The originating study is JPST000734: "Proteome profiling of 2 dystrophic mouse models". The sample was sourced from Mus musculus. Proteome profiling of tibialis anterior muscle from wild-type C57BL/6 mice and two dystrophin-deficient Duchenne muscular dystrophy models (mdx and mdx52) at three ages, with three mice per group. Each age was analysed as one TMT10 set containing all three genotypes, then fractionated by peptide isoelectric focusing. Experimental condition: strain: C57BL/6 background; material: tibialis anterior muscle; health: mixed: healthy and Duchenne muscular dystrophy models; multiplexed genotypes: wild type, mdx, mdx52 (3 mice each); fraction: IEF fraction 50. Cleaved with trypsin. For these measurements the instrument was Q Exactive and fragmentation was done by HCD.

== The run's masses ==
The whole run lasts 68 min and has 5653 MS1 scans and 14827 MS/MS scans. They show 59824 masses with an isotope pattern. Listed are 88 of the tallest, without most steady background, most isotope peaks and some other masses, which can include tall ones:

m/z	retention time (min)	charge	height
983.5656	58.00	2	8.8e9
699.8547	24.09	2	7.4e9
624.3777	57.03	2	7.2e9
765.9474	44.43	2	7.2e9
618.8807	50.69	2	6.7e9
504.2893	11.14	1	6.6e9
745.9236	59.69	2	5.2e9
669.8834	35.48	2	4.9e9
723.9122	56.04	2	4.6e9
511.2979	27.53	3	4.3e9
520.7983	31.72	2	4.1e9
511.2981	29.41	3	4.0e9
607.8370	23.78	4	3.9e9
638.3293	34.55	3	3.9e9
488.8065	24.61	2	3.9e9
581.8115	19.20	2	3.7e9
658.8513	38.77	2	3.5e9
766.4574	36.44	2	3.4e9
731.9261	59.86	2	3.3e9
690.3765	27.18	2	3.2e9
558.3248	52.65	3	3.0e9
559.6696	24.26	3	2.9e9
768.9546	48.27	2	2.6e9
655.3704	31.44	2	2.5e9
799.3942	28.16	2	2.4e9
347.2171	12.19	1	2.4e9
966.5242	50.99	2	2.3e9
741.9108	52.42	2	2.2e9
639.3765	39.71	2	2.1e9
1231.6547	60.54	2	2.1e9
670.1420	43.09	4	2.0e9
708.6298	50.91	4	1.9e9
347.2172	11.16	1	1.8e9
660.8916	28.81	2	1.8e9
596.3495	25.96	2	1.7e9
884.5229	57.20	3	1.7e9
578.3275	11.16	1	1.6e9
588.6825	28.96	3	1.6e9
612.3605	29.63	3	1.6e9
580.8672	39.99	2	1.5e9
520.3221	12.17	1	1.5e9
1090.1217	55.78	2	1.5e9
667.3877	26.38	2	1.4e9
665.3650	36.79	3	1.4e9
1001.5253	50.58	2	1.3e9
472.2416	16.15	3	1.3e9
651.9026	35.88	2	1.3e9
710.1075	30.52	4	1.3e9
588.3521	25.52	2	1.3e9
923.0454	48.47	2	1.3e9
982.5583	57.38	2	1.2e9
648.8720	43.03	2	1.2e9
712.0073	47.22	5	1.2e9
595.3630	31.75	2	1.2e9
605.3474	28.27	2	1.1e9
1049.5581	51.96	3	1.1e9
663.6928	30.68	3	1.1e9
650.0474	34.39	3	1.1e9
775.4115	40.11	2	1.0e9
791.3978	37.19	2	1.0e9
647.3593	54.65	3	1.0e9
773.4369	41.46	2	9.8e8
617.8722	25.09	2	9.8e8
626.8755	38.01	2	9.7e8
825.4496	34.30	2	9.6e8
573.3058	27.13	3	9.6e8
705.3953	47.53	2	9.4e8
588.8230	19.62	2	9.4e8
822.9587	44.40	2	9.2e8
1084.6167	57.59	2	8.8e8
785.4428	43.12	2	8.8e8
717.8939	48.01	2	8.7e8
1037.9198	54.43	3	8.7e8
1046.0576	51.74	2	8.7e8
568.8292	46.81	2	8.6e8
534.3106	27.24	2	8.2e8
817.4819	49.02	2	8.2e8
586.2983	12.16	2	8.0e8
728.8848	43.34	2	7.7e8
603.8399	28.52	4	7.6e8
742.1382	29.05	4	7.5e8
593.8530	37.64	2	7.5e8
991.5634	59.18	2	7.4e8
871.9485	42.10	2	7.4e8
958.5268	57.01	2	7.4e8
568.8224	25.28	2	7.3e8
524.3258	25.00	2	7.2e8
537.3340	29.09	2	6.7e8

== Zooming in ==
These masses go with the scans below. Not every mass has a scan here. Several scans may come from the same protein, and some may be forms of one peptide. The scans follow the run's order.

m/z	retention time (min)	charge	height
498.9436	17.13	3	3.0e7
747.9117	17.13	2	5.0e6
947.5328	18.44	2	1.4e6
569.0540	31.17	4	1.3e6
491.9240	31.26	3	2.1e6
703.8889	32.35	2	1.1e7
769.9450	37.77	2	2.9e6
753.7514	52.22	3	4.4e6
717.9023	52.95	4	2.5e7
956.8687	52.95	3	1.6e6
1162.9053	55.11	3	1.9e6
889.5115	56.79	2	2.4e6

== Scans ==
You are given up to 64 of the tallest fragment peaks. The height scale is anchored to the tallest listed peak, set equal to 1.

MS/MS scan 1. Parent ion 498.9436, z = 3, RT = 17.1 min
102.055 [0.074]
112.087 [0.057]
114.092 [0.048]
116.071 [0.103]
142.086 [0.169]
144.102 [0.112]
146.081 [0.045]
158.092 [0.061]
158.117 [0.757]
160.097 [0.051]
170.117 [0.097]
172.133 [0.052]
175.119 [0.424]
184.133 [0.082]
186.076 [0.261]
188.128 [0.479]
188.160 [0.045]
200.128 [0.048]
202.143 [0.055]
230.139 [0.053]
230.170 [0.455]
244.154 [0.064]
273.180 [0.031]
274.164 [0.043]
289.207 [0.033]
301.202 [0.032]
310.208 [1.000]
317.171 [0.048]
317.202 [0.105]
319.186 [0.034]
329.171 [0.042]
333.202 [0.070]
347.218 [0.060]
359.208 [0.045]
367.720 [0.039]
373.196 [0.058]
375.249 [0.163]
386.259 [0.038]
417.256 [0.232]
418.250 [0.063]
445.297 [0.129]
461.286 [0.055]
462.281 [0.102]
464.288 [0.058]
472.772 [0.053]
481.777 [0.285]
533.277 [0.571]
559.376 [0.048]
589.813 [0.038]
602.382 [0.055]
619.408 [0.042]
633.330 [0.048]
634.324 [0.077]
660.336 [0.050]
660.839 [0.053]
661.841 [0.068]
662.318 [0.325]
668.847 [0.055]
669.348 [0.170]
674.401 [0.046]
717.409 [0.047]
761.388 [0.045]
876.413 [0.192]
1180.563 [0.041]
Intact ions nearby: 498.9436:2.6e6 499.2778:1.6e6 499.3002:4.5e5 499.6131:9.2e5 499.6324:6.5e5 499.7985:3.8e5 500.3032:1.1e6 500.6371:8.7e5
Peak identities:
102.055,imm(E)
112.087,imm(R-17)
158.092,y1-17
175.119,y1
230.170,tag ion
289.207,a1
301.202,y3-18^2
310.208,y3^2
317.202,b1
359.208,y4-17^2
367.720,y4^2
417.256,y5^2
418.250,b2
445.297,internal SK(+229.16)
472.772,y6-18^2
481.777,y6^2
533.277,b3
589.813,y8^2
602.382,y3-17
619.408,y3
634.324,a4
662.318,b4
717.409,y4-17
761.388,b5
876.413,b6
Call: (+229.16)-STDEVDSK(+229.16)R
Reliability: very high
Runners-up: none in contention
Source protein: Spectrin beta chain, non-erythrocytic 1 (Sptbn1, Q62261)

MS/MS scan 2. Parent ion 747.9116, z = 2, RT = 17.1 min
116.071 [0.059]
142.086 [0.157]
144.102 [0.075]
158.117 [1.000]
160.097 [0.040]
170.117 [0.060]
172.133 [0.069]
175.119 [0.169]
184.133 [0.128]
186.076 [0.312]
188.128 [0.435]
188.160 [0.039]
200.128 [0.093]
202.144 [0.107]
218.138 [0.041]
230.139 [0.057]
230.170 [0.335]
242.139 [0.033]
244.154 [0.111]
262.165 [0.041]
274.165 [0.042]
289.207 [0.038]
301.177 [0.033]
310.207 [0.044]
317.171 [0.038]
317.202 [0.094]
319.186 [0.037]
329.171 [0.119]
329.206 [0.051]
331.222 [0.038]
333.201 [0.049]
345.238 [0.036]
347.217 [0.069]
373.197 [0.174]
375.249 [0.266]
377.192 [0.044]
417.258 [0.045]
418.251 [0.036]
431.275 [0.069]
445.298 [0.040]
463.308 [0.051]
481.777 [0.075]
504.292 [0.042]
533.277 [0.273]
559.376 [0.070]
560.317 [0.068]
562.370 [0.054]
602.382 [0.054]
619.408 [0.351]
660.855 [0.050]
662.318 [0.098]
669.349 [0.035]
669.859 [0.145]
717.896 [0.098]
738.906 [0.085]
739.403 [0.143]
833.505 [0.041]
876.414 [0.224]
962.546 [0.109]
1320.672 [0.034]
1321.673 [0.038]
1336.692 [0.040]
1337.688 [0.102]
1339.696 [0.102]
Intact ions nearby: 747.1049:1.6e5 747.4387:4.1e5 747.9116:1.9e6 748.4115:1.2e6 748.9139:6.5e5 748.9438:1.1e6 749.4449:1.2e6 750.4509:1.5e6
Same neutral mass as scan 1, at another charge and at about the same time. Shared peaks include that scan's b2, b3, b4, b6, y1, y3, y5^2 and y6^2.
Peak identities:
175.119,y1
230.170,tag ion
289.207,a1
317.202,b1
417.258,y5^2
418.251,b2
481.777,y6^2
533.277,b3
602.382,y3-17
619.408,y3
660.855,b8^2
662.318,b4
738.906,parent-18^2
739.403,parent-17^2
833.505,y5
876.414,b6
962.546,y6
Call: (+229.16)-STDEVDSK(+229.16)R
Reliability: very high
Runners-up: none in contention
Source protein: Spectrin beta chain, non-erythrocytic 1 (Sptbn1, Q62261)

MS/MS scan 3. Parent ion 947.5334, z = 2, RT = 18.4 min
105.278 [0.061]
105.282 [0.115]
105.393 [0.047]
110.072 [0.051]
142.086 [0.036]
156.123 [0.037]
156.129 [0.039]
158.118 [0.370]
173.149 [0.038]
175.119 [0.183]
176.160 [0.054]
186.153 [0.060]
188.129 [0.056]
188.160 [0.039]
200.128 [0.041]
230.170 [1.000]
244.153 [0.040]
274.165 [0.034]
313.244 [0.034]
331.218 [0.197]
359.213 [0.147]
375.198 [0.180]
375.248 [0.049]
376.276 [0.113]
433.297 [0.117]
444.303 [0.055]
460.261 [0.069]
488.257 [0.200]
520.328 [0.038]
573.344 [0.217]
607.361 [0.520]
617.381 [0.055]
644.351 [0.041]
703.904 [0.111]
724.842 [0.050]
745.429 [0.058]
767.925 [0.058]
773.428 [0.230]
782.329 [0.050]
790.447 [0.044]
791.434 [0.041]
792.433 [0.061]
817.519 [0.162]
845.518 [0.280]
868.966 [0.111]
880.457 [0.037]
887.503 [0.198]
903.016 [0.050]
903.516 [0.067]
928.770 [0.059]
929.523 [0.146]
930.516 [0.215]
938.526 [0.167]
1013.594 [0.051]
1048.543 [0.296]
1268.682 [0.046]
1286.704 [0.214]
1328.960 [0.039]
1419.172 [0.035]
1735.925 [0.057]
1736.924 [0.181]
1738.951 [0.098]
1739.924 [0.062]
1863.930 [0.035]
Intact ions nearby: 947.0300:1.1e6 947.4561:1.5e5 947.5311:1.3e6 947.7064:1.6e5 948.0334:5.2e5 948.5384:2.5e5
Peak identities:
230.170,tag ion
331.218,a1
359.213,b1
376.276,y1
433.297,y2
460.261,a2
488.257,b2
520.328,y3
607.361,y4
767.925,y11^2
817.519,a3
845.518,b3
880.457,y7
938.526,parent-17^2
1013.594,b5
1048.543,y9
1268.682,b8-18
1286.704,b8
Call: (+229.16)-EEK(+229.16)PAASDSSGK(+229.16) via the M+1 peak
Reliability: very high
Runners-up: none in contention
Source protein: TFG protein (Tfg, Q9Z1A1)

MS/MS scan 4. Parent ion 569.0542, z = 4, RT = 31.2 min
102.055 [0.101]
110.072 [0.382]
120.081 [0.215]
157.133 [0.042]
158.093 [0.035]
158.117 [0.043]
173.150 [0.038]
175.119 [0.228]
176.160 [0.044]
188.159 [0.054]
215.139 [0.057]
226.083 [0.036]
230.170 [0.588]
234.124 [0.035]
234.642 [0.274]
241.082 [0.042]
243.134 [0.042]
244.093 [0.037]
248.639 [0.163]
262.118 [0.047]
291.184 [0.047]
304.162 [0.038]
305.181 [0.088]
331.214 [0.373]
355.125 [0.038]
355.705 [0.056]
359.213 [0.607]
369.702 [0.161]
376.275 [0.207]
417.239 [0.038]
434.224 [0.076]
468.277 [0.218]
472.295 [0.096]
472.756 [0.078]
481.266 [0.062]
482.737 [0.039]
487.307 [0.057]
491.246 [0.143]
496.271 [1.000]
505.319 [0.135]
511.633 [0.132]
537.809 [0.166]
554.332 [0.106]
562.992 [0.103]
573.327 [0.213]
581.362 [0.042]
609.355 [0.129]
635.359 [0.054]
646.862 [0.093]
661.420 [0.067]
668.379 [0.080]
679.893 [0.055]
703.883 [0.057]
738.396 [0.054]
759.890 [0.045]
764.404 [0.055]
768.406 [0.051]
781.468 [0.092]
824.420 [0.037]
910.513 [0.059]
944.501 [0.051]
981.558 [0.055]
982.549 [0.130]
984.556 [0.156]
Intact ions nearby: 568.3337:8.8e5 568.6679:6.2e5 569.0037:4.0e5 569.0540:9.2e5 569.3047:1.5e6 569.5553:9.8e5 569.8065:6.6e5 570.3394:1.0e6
Peak identities:
102.055,imm(E)
110.072,imm(H)
120.081,imm(F)
158.093,y1-17
175.119,y1
215.139,internal LE-28
226.083,internal EN-18
230.170,tag ion
234.124,internal NF-28
243.134,internal LE
244.093,internal EN
248.639,b2^2
262.118,internal NF
304.162,y2
305.181,b3^2
331.214,y3^2
359.213,b1
369.702,b4^2
417.239,y5^2
434.224,b5^2
468.277,a2
472.756,y6-17^2
481.266,y6^2
482.737,b6-17^2
487.307,internal K(+229.16)E
491.246,b6^2
496.271,b2
537.809,y7^2
573.327,y8^2
581.362,a3
609.355,b3
646.862,y9^2
661.420,y3
703.883,y10^2
738.396,b4
759.890,y11-17^2
768.406,y11^2
824.420,y12-17^2
944.501,y6-17
Call: (+229.16)-EHLEENFAIQGDK(+229.16)ER
Reliability: very high
Runners-up: none in contention
Source protein: PH and SEC7 domain-containing protein 3 (Psd3, Q2PFD7)

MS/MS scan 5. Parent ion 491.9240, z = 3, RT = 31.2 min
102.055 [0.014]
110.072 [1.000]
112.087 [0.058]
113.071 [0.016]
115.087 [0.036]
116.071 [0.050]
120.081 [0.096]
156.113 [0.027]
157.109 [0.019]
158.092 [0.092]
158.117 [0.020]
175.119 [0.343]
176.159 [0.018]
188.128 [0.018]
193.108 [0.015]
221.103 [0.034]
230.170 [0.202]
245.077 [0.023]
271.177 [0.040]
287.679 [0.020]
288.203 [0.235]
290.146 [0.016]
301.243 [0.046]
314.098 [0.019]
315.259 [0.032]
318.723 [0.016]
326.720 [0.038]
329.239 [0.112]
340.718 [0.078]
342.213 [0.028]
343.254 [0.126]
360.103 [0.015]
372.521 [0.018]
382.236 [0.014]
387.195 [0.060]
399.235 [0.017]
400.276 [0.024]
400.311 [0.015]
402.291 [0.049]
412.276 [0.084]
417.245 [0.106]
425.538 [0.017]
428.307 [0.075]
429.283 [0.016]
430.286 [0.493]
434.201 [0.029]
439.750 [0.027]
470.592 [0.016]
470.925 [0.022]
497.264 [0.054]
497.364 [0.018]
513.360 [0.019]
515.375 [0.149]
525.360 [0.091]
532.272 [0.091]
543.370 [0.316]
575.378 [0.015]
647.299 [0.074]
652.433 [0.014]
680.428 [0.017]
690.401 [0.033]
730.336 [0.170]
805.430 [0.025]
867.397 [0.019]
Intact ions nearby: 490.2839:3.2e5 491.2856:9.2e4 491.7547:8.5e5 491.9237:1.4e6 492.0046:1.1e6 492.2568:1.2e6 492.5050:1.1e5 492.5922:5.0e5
Peak identities:
102.055,imm(E)
110.072,imm(H)
112.087,imm(R-17)
157.109,y1-18
158.092,y1-17
175.119,y1
230.170,tag ion
245.077,internal DE
271.177,y2-17
288.203,y2
315.259,a1
340.718,b4^2
343.254,b1
360.103,internal DDE
399.235,y3-18
402.291,a2
412.276,b2-18
417.245,y3
430.286,b2
470.592,parent-64^3
470.925,parent-64^3 13C
515.375,a3
525.360,b3-18
532.272,y4
543.370,b3
647.299,y5
652.433,a4
680.428,b4
730.336,y6-64
867.397,y7-64
Call: (+229.16)-LSIHM(+15.99)DDELR
Reliability: very high
Runners-up: none in contention
Source protein: Protein furry homolog (Fry, E9Q8I9)

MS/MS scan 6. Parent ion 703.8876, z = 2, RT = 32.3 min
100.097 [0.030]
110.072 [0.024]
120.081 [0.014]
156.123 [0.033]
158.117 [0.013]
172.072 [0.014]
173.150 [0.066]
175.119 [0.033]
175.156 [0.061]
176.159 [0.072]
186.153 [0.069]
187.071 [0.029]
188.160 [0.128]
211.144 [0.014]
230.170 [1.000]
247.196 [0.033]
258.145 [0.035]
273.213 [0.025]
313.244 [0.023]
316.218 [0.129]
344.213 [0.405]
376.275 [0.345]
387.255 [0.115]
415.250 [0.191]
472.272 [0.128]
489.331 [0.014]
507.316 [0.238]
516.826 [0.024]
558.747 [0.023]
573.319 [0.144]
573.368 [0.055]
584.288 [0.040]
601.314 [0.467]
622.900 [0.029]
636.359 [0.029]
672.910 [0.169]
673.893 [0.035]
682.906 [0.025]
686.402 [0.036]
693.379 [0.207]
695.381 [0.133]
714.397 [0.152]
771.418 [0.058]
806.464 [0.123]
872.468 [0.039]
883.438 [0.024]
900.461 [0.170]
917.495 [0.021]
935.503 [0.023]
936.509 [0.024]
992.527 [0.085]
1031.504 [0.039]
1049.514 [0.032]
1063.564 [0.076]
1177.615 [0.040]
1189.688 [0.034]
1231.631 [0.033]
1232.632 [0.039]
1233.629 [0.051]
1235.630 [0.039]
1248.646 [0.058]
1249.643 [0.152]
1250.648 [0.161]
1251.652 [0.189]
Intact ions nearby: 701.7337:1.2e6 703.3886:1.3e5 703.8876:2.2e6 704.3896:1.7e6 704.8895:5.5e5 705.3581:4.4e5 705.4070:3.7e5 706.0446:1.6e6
Peak identities:
187.071,internal GE
230.170,tag ion
316.218,a1
344.213,b1
376.275,y1
387.255,a2
415.250,b2
472.272,b3
507.316,y2
573.319,a4
584.288,b4-17
601.314,b4
636.359,y3
686.402,a5
693.379,y4
695.381,parent-17^2
714.397,b5
771.418,b6
806.464,y5
872.468,a7
883.438,b7-17
900.461,b7
917.495,y6-18
935.503,y6
936.509,y6 13C
992.527,y7
1031.504,b8
1063.564,y8
Call: (+229.16)-NAGEIGEMK(+229.16)
Reliability: very high
Runners-up: none in contention
Source protein: Isoform 2 of Y-box-binding protein 3 (Ybx3, Q9JKB3-2) (or a close relative)

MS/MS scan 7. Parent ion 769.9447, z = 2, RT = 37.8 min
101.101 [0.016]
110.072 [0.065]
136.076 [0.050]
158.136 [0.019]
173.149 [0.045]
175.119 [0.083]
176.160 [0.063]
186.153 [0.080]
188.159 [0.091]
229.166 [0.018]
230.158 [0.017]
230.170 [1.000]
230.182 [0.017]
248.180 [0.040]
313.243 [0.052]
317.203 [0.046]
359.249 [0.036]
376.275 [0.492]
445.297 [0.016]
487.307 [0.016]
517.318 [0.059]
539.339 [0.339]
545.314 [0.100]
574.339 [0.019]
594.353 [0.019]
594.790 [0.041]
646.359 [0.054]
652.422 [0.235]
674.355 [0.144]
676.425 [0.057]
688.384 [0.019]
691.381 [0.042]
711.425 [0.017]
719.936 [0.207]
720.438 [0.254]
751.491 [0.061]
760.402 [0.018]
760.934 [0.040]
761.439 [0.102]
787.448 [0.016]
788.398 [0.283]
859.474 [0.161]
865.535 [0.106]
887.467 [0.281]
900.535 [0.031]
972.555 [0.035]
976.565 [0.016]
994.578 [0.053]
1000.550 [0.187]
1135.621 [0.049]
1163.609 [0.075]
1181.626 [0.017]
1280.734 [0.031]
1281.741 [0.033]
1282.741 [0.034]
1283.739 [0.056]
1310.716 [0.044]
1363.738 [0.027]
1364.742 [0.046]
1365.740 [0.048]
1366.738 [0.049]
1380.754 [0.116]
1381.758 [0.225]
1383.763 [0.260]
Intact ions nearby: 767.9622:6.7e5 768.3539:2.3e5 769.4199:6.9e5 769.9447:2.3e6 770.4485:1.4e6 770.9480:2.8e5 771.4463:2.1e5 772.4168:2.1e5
Peak identities:
136.076,imm(Y)
230.170,tag ion
317.203,b1
359.249,y1-17
376.275,y1
517.318,a2
539.339,y2
545.314,b2
646.359,a3
652.422,y3
674.355,b3
751.491,y4
760.402,a4
760.934,parent-18^2
761.439,parent-17^2
788.398,b4
859.474,a5
865.535,y5
887.467,b5
972.555,a6
976.565,y6-18
994.578,y6
1000.550,b6
1135.621,a7
1163.609,b7
Call: (+229.16)-SK(+100.02)ENVLYK(+229.16)
Reliability: high
Runners-up: none in contention
Source protein: 26S proteasome regulatory subunit 4 (Psmc1, P62192)

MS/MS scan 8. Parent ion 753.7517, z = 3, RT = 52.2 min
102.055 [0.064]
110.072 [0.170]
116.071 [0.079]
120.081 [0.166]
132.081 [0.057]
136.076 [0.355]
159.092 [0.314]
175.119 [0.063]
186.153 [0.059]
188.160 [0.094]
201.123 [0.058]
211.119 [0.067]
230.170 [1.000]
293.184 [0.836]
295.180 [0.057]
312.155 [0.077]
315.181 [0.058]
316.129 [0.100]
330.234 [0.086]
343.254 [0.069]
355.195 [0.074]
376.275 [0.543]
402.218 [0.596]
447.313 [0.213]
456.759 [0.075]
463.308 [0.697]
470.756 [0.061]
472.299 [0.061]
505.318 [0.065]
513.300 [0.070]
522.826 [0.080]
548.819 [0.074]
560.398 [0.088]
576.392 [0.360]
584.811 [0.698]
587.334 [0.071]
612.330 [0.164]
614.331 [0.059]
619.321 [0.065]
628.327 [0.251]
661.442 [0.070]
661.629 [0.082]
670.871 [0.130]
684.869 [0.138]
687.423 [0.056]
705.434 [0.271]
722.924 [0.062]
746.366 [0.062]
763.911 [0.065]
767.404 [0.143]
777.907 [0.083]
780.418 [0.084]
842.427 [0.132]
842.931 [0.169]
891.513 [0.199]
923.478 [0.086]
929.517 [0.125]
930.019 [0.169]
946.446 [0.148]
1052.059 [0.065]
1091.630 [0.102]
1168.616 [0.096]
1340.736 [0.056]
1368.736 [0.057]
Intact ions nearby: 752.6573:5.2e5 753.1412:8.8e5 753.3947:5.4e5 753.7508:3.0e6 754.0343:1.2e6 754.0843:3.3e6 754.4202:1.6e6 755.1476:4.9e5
Peak identities:
102.055,imm(E)
159.092,imm(W)
201.123,internal SL
230.170,tag ion
312.155,internal PAE(+14.02)
315.181,b4^2
316.129,internal WE
355.195,b5-17^2
376.275,y1
402.218,b2
463.308,y2
470.756,b7^2
576.392,y3
584.811,b9^2
612.330,b4-17
619.321,b10-18^2
628.327,b10^2
684.869,b11^2
687.423,y4-18
705.434,y4
777.907,b12^2
780.418,b6-17
842.427,b13^2
842.931,b13^2 13C
891.513,y5
923.478,b7-17
929.517,y14^2
930.019,y14^2 13C
1091.630,y7
1168.616,b9
1340.736,a11
1368.736,b11
Call: (+229.16)-GDARPAE(+14.02)IDSLWEISK(+229.16)
Reliability: high
Runners-up: none in contention
Source protein: NADH dehydrogenase [ubiquinone] flavoprotein 1, mitochondrial (Ndufv1, Q91YT0)

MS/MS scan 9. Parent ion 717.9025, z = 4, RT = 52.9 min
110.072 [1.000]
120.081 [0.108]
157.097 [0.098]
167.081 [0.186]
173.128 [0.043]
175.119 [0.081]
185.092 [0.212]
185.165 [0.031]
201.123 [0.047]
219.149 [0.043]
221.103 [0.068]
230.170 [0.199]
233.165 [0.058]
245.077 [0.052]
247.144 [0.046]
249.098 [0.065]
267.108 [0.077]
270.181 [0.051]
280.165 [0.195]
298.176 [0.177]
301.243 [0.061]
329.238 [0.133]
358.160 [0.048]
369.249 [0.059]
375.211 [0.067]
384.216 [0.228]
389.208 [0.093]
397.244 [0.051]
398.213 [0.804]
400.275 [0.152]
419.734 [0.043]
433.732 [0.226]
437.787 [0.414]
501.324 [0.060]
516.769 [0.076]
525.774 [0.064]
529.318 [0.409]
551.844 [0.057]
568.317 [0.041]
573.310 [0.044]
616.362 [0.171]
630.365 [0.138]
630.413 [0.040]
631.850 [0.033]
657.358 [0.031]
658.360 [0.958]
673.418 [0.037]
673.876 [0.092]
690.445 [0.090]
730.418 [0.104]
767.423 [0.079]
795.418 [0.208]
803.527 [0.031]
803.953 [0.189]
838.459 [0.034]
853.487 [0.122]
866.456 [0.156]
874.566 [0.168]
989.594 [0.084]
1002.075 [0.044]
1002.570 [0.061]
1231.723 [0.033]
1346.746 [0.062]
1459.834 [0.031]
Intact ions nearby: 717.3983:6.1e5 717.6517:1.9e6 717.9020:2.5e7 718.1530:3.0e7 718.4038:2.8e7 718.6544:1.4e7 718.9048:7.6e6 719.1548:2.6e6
Peak identities:
110.072,imm(H)
120.081,imm(F)
157.097,internal PS-28
167.081,internal PS-18
173.128,internal SI-28
175.119,y1
185.092,internal PS
201.123,internal SI
219.149,internal VF-28
230.170,tag ion
245.077,internal DE
247.144,internal VF
249.098,internal EH-18
267.108,internal EH
280.165,internal PSI-18
298.176,internal PSI
301.243,a1
329.238,b1
358.160,internal IDE
389.208,b5-18^2
397.244,internal PSIV
398.213,b5^2
400.275,b2
433.732,b6^2
437.787,y6^2
501.324,a3
516.769,b8-18^2
525.774,b8^2
529.318,b3
551.844,y8^2
573.310,b9-18^2
616.362,y9^2
630.365,a4
631.850,b10^2
658.360,b4
673.418,y4-17
673.876,y10^2
690.445,y4
730.418,y11^2
767.423,a5
795.418,b5
803.527,y5
803.953,y12^2
838.459,a6
853.487,y13^2
866.456,b6
874.566,y6
989.594,y7
1002.075,y16^2
1002.570,y16^2 13C
1231.723,y9
1346.746,y10
1459.834,y11
Call: (+229.16)-VAEEHAPSIVFIDEIDAIGTK(+229.16)R
Reliability: very high
Runners-up: none in contention
Source protein: 26S proteasome regulatory subunit 4 (Psmc1, P62192)

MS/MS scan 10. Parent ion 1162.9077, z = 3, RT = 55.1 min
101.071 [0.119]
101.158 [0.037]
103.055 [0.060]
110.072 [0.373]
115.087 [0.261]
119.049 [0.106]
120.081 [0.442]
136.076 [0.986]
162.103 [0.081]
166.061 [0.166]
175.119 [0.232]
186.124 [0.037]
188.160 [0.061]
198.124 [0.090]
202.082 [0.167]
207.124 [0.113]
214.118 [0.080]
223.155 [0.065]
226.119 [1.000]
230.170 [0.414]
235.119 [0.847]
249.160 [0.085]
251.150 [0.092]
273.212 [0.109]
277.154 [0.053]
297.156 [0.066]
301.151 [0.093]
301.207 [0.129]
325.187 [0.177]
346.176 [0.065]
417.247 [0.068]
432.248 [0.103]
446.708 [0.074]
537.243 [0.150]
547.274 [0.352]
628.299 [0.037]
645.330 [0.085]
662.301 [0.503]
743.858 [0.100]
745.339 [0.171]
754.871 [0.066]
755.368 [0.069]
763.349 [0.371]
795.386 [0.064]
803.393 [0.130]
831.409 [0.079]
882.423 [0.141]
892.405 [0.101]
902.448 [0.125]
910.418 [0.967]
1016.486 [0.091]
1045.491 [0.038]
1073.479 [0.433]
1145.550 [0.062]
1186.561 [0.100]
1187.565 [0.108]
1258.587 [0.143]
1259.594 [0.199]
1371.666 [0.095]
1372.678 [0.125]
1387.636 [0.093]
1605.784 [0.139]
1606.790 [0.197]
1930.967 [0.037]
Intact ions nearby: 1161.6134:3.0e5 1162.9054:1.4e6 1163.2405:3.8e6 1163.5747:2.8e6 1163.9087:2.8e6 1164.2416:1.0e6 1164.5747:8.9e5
Peak identities:
101.071,imm(Q)
110.072,imm(H)
120.081,imm(F)
136.076,imm(Y)
175.119,y1
186.124,internal NV-28
198.124,internal PQ-28
202.082,internal SN
207.124,internal PH-28
214.118,internal NV
223.155,internal HL-28
226.119,internal PQ
230.170,tag ion
235.119,internal PH
249.160,internal YL-28
251.150,internal HL
273.212,a1
277.154,internal YL
297.156,internal APQ
301.151,internal SNV
301.207,b1
325.187,internal PQV
417.247,y3
432.248,b2
547.274,b3
628.299,y5-17
645.330,y5
662.301,b4
745.339,b5-18
754.871,y12^2
755.368,y12^2 13C
763.349,b5
803.393,y13^2
831.409,y6
882.423,a6
892.405,b6-18
902.448,y7
910.418,b6
1016.486,y8
1073.479,b7
1186.561,b8
1187.565,b8 13C
1258.587,y10
1259.594,y10 13C
1371.666,y11
1372.678,y11 13C
1387.636,b10
1605.784,y13
1606.790,y13 13C
Call: (+229.16)-AMDDTFYLSNVAPQVPHLNQNAWNNLER
Reliability: very high
Runners-up: none in contention
Source protein: Endonuclease G, mitochondrial (Endog, O08600)

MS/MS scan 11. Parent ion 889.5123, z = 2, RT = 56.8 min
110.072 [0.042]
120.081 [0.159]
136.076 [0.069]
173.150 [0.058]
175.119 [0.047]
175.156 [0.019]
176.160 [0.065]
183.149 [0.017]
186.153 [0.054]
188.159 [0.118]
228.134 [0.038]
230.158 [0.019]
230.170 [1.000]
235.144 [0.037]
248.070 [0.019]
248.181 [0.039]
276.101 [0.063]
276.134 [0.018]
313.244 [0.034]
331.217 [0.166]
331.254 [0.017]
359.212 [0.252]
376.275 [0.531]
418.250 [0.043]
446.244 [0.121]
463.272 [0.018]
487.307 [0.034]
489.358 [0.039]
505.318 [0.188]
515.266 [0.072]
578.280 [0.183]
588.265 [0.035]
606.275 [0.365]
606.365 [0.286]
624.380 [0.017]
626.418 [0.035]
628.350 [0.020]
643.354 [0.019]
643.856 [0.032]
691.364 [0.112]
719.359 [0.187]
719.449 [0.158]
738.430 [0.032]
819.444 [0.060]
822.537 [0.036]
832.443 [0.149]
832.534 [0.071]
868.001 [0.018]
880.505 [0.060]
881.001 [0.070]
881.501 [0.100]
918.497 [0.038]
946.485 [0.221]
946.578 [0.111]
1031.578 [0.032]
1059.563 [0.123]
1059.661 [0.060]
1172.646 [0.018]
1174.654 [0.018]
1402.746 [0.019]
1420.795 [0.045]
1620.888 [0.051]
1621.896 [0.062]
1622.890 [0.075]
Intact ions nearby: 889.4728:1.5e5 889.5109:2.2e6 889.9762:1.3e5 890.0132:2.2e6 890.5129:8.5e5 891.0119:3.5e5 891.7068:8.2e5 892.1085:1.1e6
Peak identities:
228.134,internal LN
230.170,tag ion
248.070,internal SC(+57.02)
331.217,a1
359.212,b1
376.275,y1
418.250,a2
446.244,b2
487.307,y2-18
505.318,y2
578.280,a3
588.265,b3-18
606.275,b3
606.365,y3
691.364,a4
719.359,b4
719.449,y4
832.443,b5
832.534,y5
880.505,parent-18^2
881.001,parent-17^2
881.501,parent-17^2 13C
918.497,a6
946.485,b6
946.578,y6
1031.578,a7
1059.563,b7
1059.661,y7
1172.646,b8
1402.746,b10
Call: (+229.16)-ESC(+57.02)ILNLLTEK(+229.16)
Reliability: very high
Runners-up: none in contention
Source protein: Nitric oxide-associated protein 1 (Noa1, Q9JJG9)

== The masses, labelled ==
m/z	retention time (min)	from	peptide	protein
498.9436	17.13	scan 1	(+229.16)-STDEVDSK(+229.16)R	Sptbn1
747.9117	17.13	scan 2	(+229.16)-STDEVDSK(+229.16)R	Sptbn1
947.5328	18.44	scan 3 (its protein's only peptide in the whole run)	(+229.16)-EEK(+229.16)PAASDSSGK(+229.16) via the M+1 peak	Tfg (rests on one peptide)
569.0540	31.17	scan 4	(+229.16)-EHLEENFAIQGDK(+229.16)ER	Psd3
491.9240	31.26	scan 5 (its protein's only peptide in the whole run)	(+229.16)-LSIHM(+15.99)DDELR	Fry (rests on one peptide)
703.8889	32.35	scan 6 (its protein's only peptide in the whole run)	(+229.16)-NAGEIGEMK(+229.16)	Ybx3 (or a close relative) (rests on one peptide)
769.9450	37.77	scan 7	(+229.16)-SK(+100.02)ENVLYK(+229.16)	Psmc1
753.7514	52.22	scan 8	(+229.16)-GDARPAE(+14.02)IDSLWEISK(+229.16)	Ndufv1
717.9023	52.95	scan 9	(+229.16)-VAEEHAPSIVFIDEIDAIGTK(+229.16)R	Psmc1
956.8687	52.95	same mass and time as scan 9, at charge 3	(+229.16)-VAEEHAPSIVFIDEIDAIGTK(+229.16)R	Psmc1
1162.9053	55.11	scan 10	(+229.16)-AMDDTFYLSNVAPQVPHLNQNAWNNLER	Endog
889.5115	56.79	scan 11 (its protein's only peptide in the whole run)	(+229.16)-ESC(+57.02)ILNLLTEK(+229.16)	Noa1 (rests on one peptide)

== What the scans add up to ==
- Scans 7 and 9: 2 peptides of 26S proteasome regulatory subunit 4 (Psmc1, P62192). These scans cover residues 273-294 and 422-429 of its 440 residues.